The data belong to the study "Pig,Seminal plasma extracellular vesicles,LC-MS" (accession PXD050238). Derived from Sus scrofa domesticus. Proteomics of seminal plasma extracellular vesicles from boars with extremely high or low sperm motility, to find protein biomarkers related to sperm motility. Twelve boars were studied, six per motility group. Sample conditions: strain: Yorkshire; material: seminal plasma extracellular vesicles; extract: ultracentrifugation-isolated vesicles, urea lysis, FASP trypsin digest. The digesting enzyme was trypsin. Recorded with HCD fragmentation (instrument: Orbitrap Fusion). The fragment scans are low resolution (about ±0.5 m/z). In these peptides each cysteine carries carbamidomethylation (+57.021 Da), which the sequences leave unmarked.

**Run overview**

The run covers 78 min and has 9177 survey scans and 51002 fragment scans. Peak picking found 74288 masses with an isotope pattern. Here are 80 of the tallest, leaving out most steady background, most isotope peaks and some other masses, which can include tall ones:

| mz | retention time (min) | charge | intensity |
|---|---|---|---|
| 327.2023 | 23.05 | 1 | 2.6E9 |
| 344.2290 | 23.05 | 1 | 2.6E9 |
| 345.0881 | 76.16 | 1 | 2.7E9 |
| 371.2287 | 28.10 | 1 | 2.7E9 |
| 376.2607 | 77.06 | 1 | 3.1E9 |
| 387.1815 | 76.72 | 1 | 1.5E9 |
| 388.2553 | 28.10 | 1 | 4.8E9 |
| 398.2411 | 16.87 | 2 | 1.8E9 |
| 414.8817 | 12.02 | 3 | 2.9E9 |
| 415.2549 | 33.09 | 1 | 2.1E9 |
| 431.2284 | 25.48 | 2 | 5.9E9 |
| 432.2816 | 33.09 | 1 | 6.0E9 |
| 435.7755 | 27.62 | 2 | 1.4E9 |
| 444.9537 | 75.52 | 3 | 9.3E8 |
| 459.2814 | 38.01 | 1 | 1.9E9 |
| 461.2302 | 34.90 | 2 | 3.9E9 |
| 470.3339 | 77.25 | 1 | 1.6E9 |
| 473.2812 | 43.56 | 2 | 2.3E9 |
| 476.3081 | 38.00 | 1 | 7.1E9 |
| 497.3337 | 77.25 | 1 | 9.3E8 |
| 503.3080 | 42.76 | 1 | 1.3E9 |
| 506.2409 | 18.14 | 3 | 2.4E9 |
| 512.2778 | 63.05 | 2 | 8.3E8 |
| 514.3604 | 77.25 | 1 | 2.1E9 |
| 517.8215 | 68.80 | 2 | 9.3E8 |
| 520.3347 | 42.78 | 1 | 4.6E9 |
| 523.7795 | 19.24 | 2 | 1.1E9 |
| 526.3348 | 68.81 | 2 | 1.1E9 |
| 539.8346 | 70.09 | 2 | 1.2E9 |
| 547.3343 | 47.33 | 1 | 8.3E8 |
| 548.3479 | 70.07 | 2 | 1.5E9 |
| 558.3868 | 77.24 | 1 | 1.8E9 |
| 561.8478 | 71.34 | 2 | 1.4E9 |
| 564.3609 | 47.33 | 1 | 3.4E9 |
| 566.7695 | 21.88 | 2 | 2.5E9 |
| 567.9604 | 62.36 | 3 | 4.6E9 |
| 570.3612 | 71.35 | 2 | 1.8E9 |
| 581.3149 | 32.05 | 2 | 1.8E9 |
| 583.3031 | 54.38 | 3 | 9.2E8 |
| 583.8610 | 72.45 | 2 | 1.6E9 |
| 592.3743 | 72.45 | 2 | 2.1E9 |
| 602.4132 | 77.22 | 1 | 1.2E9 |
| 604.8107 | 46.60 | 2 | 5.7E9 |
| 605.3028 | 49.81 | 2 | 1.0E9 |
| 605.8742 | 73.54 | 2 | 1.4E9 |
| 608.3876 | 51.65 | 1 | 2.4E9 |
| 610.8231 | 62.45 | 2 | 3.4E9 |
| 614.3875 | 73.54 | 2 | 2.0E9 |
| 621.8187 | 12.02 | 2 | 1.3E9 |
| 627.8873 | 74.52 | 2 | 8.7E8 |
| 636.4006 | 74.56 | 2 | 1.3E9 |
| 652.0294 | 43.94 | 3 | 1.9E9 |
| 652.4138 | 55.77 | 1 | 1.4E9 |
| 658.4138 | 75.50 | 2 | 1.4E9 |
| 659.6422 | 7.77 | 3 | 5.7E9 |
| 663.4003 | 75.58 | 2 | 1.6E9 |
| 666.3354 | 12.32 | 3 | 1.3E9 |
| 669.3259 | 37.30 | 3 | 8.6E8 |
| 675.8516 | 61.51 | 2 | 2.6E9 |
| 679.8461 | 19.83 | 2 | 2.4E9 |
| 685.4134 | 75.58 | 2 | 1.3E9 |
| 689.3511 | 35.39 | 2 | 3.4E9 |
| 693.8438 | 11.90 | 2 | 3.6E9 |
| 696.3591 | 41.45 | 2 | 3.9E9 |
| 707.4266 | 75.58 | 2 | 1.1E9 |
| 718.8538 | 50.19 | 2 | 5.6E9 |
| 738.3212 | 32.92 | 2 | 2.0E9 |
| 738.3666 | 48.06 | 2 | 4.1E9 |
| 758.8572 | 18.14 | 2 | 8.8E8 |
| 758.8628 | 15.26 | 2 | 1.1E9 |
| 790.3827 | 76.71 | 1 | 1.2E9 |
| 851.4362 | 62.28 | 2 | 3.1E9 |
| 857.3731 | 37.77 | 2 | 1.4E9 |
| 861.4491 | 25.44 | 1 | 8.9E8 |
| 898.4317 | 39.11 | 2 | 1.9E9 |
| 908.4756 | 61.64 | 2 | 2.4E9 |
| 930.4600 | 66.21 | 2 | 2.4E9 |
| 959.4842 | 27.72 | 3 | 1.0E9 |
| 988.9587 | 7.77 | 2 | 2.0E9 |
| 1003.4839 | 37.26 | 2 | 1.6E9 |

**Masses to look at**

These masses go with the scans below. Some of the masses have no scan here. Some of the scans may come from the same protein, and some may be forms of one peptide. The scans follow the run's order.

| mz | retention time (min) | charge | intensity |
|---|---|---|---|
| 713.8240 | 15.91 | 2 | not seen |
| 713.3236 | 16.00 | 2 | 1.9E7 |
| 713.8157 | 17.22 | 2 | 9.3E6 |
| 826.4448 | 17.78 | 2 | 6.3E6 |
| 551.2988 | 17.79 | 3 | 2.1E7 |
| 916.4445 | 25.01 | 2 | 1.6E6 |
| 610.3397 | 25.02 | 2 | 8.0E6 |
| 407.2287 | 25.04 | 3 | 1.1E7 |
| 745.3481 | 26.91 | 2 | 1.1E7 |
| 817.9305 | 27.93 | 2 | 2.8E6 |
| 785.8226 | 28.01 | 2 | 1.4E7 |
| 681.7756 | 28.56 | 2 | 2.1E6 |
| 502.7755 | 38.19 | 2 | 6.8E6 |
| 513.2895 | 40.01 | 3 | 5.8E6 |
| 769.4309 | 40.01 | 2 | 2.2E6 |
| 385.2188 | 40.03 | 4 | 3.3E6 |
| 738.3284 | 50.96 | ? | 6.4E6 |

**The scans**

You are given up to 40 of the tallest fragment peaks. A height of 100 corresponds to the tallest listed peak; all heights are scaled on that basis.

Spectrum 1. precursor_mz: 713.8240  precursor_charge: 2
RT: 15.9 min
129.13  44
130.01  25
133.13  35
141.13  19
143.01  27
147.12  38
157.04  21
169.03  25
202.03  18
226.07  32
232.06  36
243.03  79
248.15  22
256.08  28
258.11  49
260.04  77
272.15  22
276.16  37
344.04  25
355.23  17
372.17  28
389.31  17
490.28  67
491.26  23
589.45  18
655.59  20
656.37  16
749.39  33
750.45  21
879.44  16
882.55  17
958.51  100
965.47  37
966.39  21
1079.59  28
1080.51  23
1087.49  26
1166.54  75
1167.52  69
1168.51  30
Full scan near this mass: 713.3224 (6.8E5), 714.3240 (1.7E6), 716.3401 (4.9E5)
Candidate: VCSNSECVTIEK picked at isotope +1 - 0.99
Labelled peaks: y1-H2O = 129.13, y1 = 147.12, a2 = 232.06, y2-H2O = 258.11, b2 = 260.04, y2 = 276.16, y3-NH3 = 372.17, y3 = 389.31, y4 = 490.28, y4 M+1 = 491.26, y5 = 589.45, y6 = 749.39, y8 = 965.47, y8 M+1 = 966.39, y9 = 1079.59, y9 M+1 = 1080.51, y10 = 1166.54, y10 M+1 = 1167.52

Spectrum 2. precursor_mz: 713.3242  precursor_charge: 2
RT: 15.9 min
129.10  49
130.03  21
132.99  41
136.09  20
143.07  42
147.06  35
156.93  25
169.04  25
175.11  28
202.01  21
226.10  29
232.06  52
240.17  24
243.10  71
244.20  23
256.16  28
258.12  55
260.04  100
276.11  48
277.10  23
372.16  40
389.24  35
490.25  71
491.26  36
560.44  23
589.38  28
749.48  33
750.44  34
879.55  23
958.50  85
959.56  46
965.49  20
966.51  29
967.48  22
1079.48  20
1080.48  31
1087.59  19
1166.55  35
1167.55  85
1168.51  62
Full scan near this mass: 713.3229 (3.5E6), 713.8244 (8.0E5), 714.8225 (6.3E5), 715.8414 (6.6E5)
Candidate: VCSNSECVTIEK - 0.99
Labelled peaks: y1-H2O = 129.10, y1 = 147.06, a2 = 232.06, y2-H2O = 258.12, b2 = 260.04, y2 = 276.11, y3-NH3 = 372.16, y3 = 389.24, y4 = 490.25, y5 = 589.38, y6 = 749.48, y8 = 965.49, y9 = 1079.48, y10 = 1166.55

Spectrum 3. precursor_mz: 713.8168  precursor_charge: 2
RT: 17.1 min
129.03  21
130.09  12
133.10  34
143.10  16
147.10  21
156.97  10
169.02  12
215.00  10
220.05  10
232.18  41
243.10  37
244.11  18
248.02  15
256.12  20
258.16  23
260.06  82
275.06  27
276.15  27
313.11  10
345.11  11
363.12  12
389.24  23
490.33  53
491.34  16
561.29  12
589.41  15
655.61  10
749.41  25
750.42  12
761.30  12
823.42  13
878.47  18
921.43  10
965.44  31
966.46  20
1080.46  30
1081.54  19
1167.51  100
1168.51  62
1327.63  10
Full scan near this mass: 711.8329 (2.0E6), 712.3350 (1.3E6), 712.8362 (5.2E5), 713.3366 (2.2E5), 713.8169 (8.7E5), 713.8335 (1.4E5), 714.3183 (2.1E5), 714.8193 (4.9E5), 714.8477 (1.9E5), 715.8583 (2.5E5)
Against scan 2, the neutral mass is about 0.99 Da heavier. Shared peaks include that scan's b2, y1, y2, y3, y4, y5, y6 and y8.
Candidate: VCSN[+0.9840]SECVTIEK - 0.98
Labelled peaks: y1-H2O = 129.03, y1 = 147.10, a2 = 232.18, y2-H2O = 258.16, b2 = 260.06, y2 = 276.15, y3 = 389.24, y4 = 490.33, y4 M+1 = 491.34, y5 = 589.41, y6 = 749.41, y6 M+1 = 750.42, y7 = 878.47, y8 = 965.44, y8 M+1 = 966.46, y9 = 1080.46, y9 M+1 = 1081.54, y10 = 1167.51, y10 M+1 = 1168.51, y11 = 1327.63

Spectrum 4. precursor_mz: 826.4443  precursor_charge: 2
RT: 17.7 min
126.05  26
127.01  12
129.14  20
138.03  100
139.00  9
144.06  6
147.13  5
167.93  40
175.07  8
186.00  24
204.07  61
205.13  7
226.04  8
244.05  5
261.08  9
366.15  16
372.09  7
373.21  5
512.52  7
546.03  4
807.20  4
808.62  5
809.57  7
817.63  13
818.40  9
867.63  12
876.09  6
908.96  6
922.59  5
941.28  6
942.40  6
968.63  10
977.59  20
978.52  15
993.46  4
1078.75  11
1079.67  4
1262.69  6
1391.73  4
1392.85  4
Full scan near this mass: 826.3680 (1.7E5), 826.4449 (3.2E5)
Candidate: QVQRPPSEALGVENK - 0.90
Labelled peaks: y1-H2O = 129.14, y1 = 147.13, y2-NH3 = 244.05, y2 = 261.08, y7²⁺ = 366.15, y3-H2O = 372.09, b4 = 512.52, precursor-H2O²⁺ = 817.63, b8 = 922.59, b9 = 993.46, a10 = 1078.75, b12 = 1262.69, b13 = 1391.73, b13 M+1 = 1392.85

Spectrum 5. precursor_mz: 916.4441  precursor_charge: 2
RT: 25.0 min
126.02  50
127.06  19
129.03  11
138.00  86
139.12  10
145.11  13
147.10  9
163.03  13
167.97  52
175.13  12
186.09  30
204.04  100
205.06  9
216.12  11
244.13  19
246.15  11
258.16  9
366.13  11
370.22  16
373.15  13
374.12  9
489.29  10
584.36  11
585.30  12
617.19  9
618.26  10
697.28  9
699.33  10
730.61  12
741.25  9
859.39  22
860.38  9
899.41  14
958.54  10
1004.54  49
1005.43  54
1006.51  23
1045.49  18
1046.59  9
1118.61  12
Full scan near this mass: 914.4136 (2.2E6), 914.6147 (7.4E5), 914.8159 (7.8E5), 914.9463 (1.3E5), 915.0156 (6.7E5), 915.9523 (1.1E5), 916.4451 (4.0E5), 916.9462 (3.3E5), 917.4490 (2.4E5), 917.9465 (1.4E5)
Candidate: NEEQTLIPCEEKDVK - 0.99
Labelled peaks: y1-H2O = 129.03, y1 = 147.10, a2 = 216.12, b2 = 244.13, y2 = 246.15, b3 = 373.15, y4 = 489.29, b5-H2O = 584.36, b5-NH3 = 585.30, y5 = 618.26, b6-H2O = 697.28, y12²⁺ = 730.61, y14²⁺ = 859.39, y8 = 1004.54

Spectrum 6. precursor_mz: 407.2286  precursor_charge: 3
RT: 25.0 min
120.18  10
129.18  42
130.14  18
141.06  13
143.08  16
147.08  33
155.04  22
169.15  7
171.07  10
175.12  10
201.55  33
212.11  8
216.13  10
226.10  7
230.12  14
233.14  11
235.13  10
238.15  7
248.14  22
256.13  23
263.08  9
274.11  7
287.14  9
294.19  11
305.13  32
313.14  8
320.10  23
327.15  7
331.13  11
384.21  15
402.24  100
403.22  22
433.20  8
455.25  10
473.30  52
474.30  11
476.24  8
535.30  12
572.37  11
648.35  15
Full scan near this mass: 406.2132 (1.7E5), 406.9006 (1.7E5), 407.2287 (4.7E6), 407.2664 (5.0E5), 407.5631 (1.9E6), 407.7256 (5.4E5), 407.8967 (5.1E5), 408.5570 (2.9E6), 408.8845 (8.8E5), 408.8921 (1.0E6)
Candidate: SKDFGLVAPGTK - 0.99
Labelled peaks: imm F = 120.18, y1-H2O = 129.18, y1 = 147.08, y4²⁺ = 201.55, b2 = 216.13, y2-H2O = 230.12, y2 = 248.14, y3-H2O or y6²⁺ = 287.14, y3 = 305.13, b3-H2O = 313.14, b3 = 331.13, y4-H2O = 384.21, y4 = 402.24, y4 M+1 = 403.22, y5-H2O = 455.25, y5 = 473.30, y5 M+1 = 474.30, b5 = 535.30, y6 = 572.37, b6 = 648.35

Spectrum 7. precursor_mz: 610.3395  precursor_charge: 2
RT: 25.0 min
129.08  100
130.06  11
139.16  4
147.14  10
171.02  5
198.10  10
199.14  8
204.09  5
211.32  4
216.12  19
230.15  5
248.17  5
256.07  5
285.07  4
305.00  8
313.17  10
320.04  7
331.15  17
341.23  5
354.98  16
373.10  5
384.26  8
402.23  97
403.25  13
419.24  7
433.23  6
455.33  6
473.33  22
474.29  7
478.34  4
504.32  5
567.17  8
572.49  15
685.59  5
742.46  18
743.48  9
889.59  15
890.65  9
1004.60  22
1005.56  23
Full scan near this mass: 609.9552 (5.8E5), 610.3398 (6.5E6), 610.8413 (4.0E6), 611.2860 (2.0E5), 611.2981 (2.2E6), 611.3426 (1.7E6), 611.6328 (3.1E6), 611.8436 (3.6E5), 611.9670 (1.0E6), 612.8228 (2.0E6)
Same neutral mass as scan 6, in a different charge state and at about the same time. Shared peaks include that scan's b2, b3, y1, y2, y4, y5 and y6.
Candidate: SKDFGLVAPGTK - 0.99
Labelled peaks: y1-H2O = 129.08, y1 = 147.14, b2-H2O = 198.10, b2 = 216.12, y2-H2O = 230.15, y2 = 248.17, b3-H2O = 313.17, b3 = 331.15, y4-H2O = 384.26, y4 = 402.23, y4 M+1 = 403.25, y5-H2O = 455.33, y5 = 473.33, y5 M+1 = 474.29, b4 = 478.34, y6 = 572.49, y7 = 685.59, y8 = 742.46, y8 M+1 = 743.48, y9 = 889.59, y9 M+1 = 890.65, y10 = 1004.60

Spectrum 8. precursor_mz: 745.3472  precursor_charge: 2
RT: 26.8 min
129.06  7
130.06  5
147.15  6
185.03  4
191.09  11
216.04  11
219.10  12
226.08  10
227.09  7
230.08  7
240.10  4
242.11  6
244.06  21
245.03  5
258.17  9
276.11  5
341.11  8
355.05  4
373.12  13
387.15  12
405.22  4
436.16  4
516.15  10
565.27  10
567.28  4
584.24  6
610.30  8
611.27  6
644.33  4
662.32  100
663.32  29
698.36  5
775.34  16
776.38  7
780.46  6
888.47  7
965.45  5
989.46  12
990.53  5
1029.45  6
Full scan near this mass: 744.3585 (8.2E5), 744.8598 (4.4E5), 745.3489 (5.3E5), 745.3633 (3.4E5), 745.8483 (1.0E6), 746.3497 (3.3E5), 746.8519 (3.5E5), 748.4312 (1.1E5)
Against scan 5, the neutral mass is about 342.19 Da lighter. Recurring here: that scan's b2, b3 and y1. Shifted by that mass: scan 5's y5 to 276.11 (y2 here), y8 to 662.32 (y5 here).
Candidate: NEEQTLIPCEEK - 0.99
Labelled peaks: y1-H2O = 129.06, y1 = 147.15, a2 = 216.04, b2-H2O = 226.08, b2 = 244.06, y2-H2O = 258.17, y2 = 276.11, b3-H2O = 355.05, b3 = 373.12, y3-H2O = 387.15, y3 = 405.22, y4 = 565.27, b5-H2O = 584.24, y5-H2O = 644.33, y5 = 662.32, y5 M+1 = 663.32, b6-NH3 = 698.36, y6 = 775.34, y6 M+1 = 776.38, y7 = 888.47, y8 = 989.46, y8 M+1 = 990.53

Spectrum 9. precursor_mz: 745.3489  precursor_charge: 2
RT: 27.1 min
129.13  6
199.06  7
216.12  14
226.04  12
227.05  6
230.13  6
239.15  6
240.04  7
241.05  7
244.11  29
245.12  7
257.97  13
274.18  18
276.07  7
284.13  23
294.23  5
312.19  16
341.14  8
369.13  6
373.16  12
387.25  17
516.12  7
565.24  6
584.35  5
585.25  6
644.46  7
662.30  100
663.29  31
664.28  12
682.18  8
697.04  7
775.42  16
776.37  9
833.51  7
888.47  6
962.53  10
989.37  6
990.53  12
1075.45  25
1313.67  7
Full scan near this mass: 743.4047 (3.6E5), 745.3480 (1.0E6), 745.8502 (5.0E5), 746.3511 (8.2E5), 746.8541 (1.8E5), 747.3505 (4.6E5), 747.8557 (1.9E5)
The same precursor as scan 8 and at about the same time. Recurring here: that scan's b2, b3, y2, y4, y5, y6, y7 and y8.
Candidate: NEEQTLIPCEEK - 0.99
Labelled peaks: y1-H2O = 129.13, a2 = 216.12, b2-H2O = 226.04, b2 = 244.11, y2-H2O = 257.97, y2 = 276.07, b3 = 373.16, y3-H2O = 387.25, y4 = 565.24, b5-H2O = 584.35, b5-NH3 = 585.25, y5-H2O = 644.46, y5 = 662.30, y5 M+1 = 663.29, y6 = 775.42, y6 M+1 = 776.37, y7 = 888.47, y8 = 989.37

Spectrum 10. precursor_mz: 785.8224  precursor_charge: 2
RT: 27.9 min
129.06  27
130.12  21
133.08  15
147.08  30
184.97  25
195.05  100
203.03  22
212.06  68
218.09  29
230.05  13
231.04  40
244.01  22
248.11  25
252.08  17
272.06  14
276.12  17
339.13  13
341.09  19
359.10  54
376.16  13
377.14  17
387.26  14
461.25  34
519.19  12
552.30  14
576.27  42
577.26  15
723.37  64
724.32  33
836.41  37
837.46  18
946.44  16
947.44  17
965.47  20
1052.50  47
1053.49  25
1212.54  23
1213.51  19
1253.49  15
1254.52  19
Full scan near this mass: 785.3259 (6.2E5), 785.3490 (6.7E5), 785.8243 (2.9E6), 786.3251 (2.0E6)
Candidate: DDQCSELFDNEAK - 0.99
Labelled peaks: y1-H2O = 129.06, y1 = 147.08, a2 = 203.03, y2 = 218.09, b2 = 231.04, b3-H2O = 341.09, b3 = 359.10, y4 = 461.25, b4 = 519.19, y5 = 576.27, y5 M+1 = 577.26, y6 = 723.37, y6 M+1 = 724.32, y7 = 836.41, y7 M+1 = 837.46, y8-H2O = 947.44, y8 = 965.47, y9 = 1052.50, y9 M+1 = 1053.49, y10 = 1212.54, y10 M+1 = 1213.51

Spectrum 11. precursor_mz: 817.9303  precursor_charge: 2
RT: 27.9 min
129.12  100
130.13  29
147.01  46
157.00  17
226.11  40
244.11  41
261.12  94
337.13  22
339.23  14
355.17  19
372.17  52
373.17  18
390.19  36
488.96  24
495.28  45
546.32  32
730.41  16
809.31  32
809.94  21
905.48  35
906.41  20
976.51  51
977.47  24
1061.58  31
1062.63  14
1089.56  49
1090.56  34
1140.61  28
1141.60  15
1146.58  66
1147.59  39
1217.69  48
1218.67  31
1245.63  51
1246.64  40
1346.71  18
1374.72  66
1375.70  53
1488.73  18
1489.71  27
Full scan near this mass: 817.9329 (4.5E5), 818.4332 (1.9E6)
Against scan 4, the neutral mass is about 17.03 Da lighter. Recurring here: scan 4's y1 and y2. Moved by the same mass: that scan's b4 to 495.28, b8 to 905.48, b9 to 976.51, b12 to 1245.63, b13 to 1374.72.
Candidate: [-17.0265]-QVQRPPSEALGVENK - 0.99
Labelled peaks: y1-H2O = 129.12, y1 = 147.01, y2-NH3 = 244.11, y2 = 261.12, b3 = 339.23, y3-H2O = 372.17, y3 = 390.19, b9²⁺ = 488.96, b4 = 495.28, y5 = 546.32, y7 = 730.41, precursor-H2O²⁺ = 809.31, b8 = 905.48, b8 M+1 = 906.41, b9 = 976.51, b9 M+1 = 977.47, b10 = 1089.56, b10 M+1 = 1090.56, y11 = 1140.61, y11 M+1 = 1141.60, b11 = 1146.58, b11 M+1 = 1147.59, b12 = 1245.63, b12 M+1 = 1246.64, a13 = 1346.71, b13 = 1374.72, b13 M+1 = 1375.70, b14 = 1488.73

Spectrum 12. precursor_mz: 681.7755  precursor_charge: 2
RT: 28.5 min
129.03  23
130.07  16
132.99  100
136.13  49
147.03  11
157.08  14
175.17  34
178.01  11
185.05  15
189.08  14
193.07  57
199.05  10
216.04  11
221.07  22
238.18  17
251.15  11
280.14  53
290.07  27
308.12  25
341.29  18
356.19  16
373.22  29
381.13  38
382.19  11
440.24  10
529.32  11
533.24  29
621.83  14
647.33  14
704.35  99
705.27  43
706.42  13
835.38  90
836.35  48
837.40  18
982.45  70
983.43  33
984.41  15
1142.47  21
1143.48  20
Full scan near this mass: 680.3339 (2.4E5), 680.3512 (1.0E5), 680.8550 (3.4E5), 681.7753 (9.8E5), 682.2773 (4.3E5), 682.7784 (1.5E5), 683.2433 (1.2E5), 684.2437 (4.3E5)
Candidate: GYCFMGNCPTR - 0.99
Labelled peaks: imm Y = 136.13, y1-H2O = 157.08, y1 = 175.17, a2 = 193.07, b2 = 221.07, y3-NH3 = 356.19, y3 = 373.22, b3 = 381.13, b3 M+1 = 382.19, y4 = 533.24, y5 = 647.33, y6 = 704.35, y6 M+1 = 705.27, y7 = 835.38, y7 M+1 = 836.35, y8 = 982.45, y8 M+1 = 983.43, y9 = 1142.47

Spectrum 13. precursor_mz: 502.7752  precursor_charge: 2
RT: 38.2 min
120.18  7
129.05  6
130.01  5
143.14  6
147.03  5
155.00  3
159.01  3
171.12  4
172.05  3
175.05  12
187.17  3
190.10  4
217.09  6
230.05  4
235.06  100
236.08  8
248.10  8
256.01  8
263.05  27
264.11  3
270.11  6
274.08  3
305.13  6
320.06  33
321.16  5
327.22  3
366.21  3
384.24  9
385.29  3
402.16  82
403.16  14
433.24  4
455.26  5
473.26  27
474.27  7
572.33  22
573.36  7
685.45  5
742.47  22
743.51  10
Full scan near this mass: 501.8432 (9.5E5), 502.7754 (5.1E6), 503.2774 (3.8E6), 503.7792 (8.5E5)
Relative to scan 6, the neutral mass is about 215.13 Da lighter. The peaks in common include that scan's y1, y2, y3, y4, y5 and y6. Shifted by that mass: scan 6's b5 to 320.06 (b3 here), b6 to 433.24 (b4 here).
Candidate: DFGLVAPGTK - 0.99
Labelled peaks: y1-H2O = 129.05, y1 = 147.03, y2-H2O = 230.05, a2 = 235.06, y2 = 248.10, b2 = 263.05, y3 = 305.13, b3 = 320.06, y4-H2O = 384.24, y4-H2O M+1 = 385.29, y4 = 402.16, y4 M+1 = 403.16, b4 = 433.24, y5-H2O = 455.26, y5 = 473.26, y5 M+1 = 474.27, y6 = 572.33, y6 M+1 = 573.36, y7 = 685.45, y8 = 742.47, y8 M+1 = 743.51

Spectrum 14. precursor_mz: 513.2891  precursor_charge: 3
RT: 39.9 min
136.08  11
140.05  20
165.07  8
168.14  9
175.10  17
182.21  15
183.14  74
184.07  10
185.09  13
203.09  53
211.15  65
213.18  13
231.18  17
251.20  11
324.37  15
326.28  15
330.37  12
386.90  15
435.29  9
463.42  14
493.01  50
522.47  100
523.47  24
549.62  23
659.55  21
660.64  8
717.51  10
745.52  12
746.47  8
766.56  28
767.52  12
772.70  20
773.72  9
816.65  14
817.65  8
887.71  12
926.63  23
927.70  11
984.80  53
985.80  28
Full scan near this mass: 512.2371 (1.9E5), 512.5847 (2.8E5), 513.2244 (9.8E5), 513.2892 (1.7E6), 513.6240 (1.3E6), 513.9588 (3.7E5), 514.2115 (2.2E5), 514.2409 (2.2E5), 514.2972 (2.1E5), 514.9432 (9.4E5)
Candidate: TEPILPDIHPLHR - 0.99
Labelled peaks: y1 = 175.10, a2 = 203.09, b2-H2O or y3²⁺ = 213.18, b2 = 231.18, b6²⁺ = 326.28, y5²⁺ = 330.37, y6²⁺ = 386.90, y8²⁺ = 493.01, y4 = 522.47, y4 M+1 = 523.47, y9²⁺ = 549.62, y5 = 659.55, y5 M+1 = 660.64, b7 = 766.56, b7 M+1 = 767.52, y6 = 772.70, y6 M+1 = 773.72, y7 = 887.71, y8 = 984.80, y8 M+1 = 985.80

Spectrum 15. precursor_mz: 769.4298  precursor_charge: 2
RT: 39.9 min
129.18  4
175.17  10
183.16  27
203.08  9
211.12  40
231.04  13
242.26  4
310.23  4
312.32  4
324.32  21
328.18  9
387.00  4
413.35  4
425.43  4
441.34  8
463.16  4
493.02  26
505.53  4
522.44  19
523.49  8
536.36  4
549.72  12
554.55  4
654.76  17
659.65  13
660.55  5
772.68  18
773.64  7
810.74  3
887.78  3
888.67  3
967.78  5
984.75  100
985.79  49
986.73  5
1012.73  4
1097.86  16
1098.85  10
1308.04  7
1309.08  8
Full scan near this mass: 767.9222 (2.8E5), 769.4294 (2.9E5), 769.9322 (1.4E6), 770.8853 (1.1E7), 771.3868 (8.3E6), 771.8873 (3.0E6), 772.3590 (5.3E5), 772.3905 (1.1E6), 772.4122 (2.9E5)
Same neutral mass as scan 14, in a different charge state and at about the same time. The peaks in common include scan 14's y4, y5, y6, y6²⁺, y7, y8, y8²⁺ and y9²⁺.
Candidate: TEPILPDIHPLHR - 0.99
Labelled peaks: y1 = 175.17, a2 = 203.08, b2 = 231.04, b3-H2O = 310.23, y2 = 312.32, b3 = 328.18, y6²⁺ = 387.00, a4 = 413.35, y3 = 425.43, b4 = 441.34, y8²⁺ = 493.02, y4-NH3 = 505.53, y4 = 522.44, y4 M+1 = 523.49, b5-H2O = 536.36, y9²⁺ = 549.72, b5 = 554.55, y11²⁺ = 654.76, y5 = 659.65, y5 M+1 = 660.55, y6 = 772.68, y6 M+1 = 773.64, y7 = 887.78, y8-NH3 = 967.78, y8 = 984.75, y8 M+1 = 985.79, y9 = 1097.86, y9 M+1 = 1098.85, y11 = 1308.04

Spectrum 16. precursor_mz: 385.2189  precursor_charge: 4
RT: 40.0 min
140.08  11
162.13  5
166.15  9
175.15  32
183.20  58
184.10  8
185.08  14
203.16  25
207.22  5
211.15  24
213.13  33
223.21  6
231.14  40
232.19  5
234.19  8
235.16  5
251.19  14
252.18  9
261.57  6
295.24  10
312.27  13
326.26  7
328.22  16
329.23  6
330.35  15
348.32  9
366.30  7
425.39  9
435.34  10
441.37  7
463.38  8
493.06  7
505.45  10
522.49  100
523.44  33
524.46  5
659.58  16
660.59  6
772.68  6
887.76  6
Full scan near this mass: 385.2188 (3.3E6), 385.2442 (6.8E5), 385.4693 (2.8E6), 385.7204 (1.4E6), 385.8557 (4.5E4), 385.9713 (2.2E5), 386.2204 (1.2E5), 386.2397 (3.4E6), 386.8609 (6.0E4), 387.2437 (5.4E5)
The same neutral mass as scan 14, in a different charge state and at about the same time. The peaks in common include that scan's b6²⁺, y1, y4, y5, y5²⁺, y6, y7 and y8²⁺.
Candidate: TEPILPDIHPLHR - 0.99
Labelled peaks: y1 = 175.15, a2 = 203.16, b2-H2O or y3²⁺ = 213.13, b2 = 231.14, y2-NH3 = 295.24, y2 = 312.27, b6²⁺ = 326.26, b3 = 328.22, y5²⁺ = 330.35, y3 = 425.39, y7-H2O²⁺ = 435.34, b4 = 441.37, y8²⁺ = 493.06, y4-NH3 = 505.45, y4 = 522.49, y4 M+1 = 523.44, y5 = 659.58, y5 M+1 = 660.59, y6 = 772.68, y7 = 887.76

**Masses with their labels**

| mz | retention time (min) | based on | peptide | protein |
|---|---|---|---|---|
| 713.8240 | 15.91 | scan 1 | VCSNSECVTIEK picked at isotope +1 | ADAM metallopeptidase domain 7 (A0A8D1N3J4) |
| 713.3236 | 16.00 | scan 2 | VCSNSECVTIEK | ADAM metallopeptidase domain 7 (A0A8D1N3J4) |
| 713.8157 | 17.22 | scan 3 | VCSN[+0.9840]SECVTIEK | ADAM metallopeptidase domain 7 (A0A8D1N3J4) |
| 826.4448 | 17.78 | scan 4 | QVQRPPSEALGVENK | ADAM metallopeptidase domain 7 (A0A8D1N3J4) |
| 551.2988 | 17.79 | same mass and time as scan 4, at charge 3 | QVQRPPSEALGVENK | ADAM metallopeptidase domain 7 (A0A8D1N3J4) |
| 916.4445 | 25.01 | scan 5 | NEEQTLIPCEEKDVK | ADAM metallopeptidase domain 7 (A0A8D1N3J4) |
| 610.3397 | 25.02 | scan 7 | SKDFGLVAPGTK | ADAM metallopeptidase domain 7 (A0A8D1N3J4) |
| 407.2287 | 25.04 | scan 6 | SKDFGLVAPGTK | ADAM metallopeptidase domain 7 (A0A8D1N3J4) |
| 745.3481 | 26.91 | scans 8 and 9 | NEEQTLIPCEEK | ADAM metallopeptidase domain 7 (A0A8D1N3J4) |
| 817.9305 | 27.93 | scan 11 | [-17.0265]-QVQRPPSEALGVENK | ADAM metallopeptidase domain 7 (A0A8D1N3J4) |
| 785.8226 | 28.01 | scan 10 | DDQCSELFDNEAK | ADAM metallopeptidase domain 7 (A0A8D1N3J4) |
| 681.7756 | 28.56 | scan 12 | GYCFMGNCPTR | ADAM metallopeptidase domain 7 (A0A8D1N3J4) |
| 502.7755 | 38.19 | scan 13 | DFGLVAPGTK | ADAM metallopeptidase domain 7 (A0A8D1N3J4) |
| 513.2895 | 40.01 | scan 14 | TEPILPDIHPLHR | ADAM metallopeptidase domain 7 (A0A8D1N3J4) |
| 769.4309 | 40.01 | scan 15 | TEPILPDIHPLHR | ADAM metallopeptidase domain 7 (A0A8D1N3J4) |
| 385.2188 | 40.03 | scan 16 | TEPILPDIHPLHR | ADAM metallopeptidase domain 7 (A0A8D1N3J4) |
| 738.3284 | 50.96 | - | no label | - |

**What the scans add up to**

- Scans 1, 2, 3, 4, 5, 6, 7, 8, 9, 10, 11, 12, 13, 14, 15 and 16: 9 peptides of ADAM metallopeptidase domain 7 (A0A8D1N3J4). These scans cover residues 496-519, 540-554, 597-608, 614-625, 699-713 and 724-736 of its 790 residues.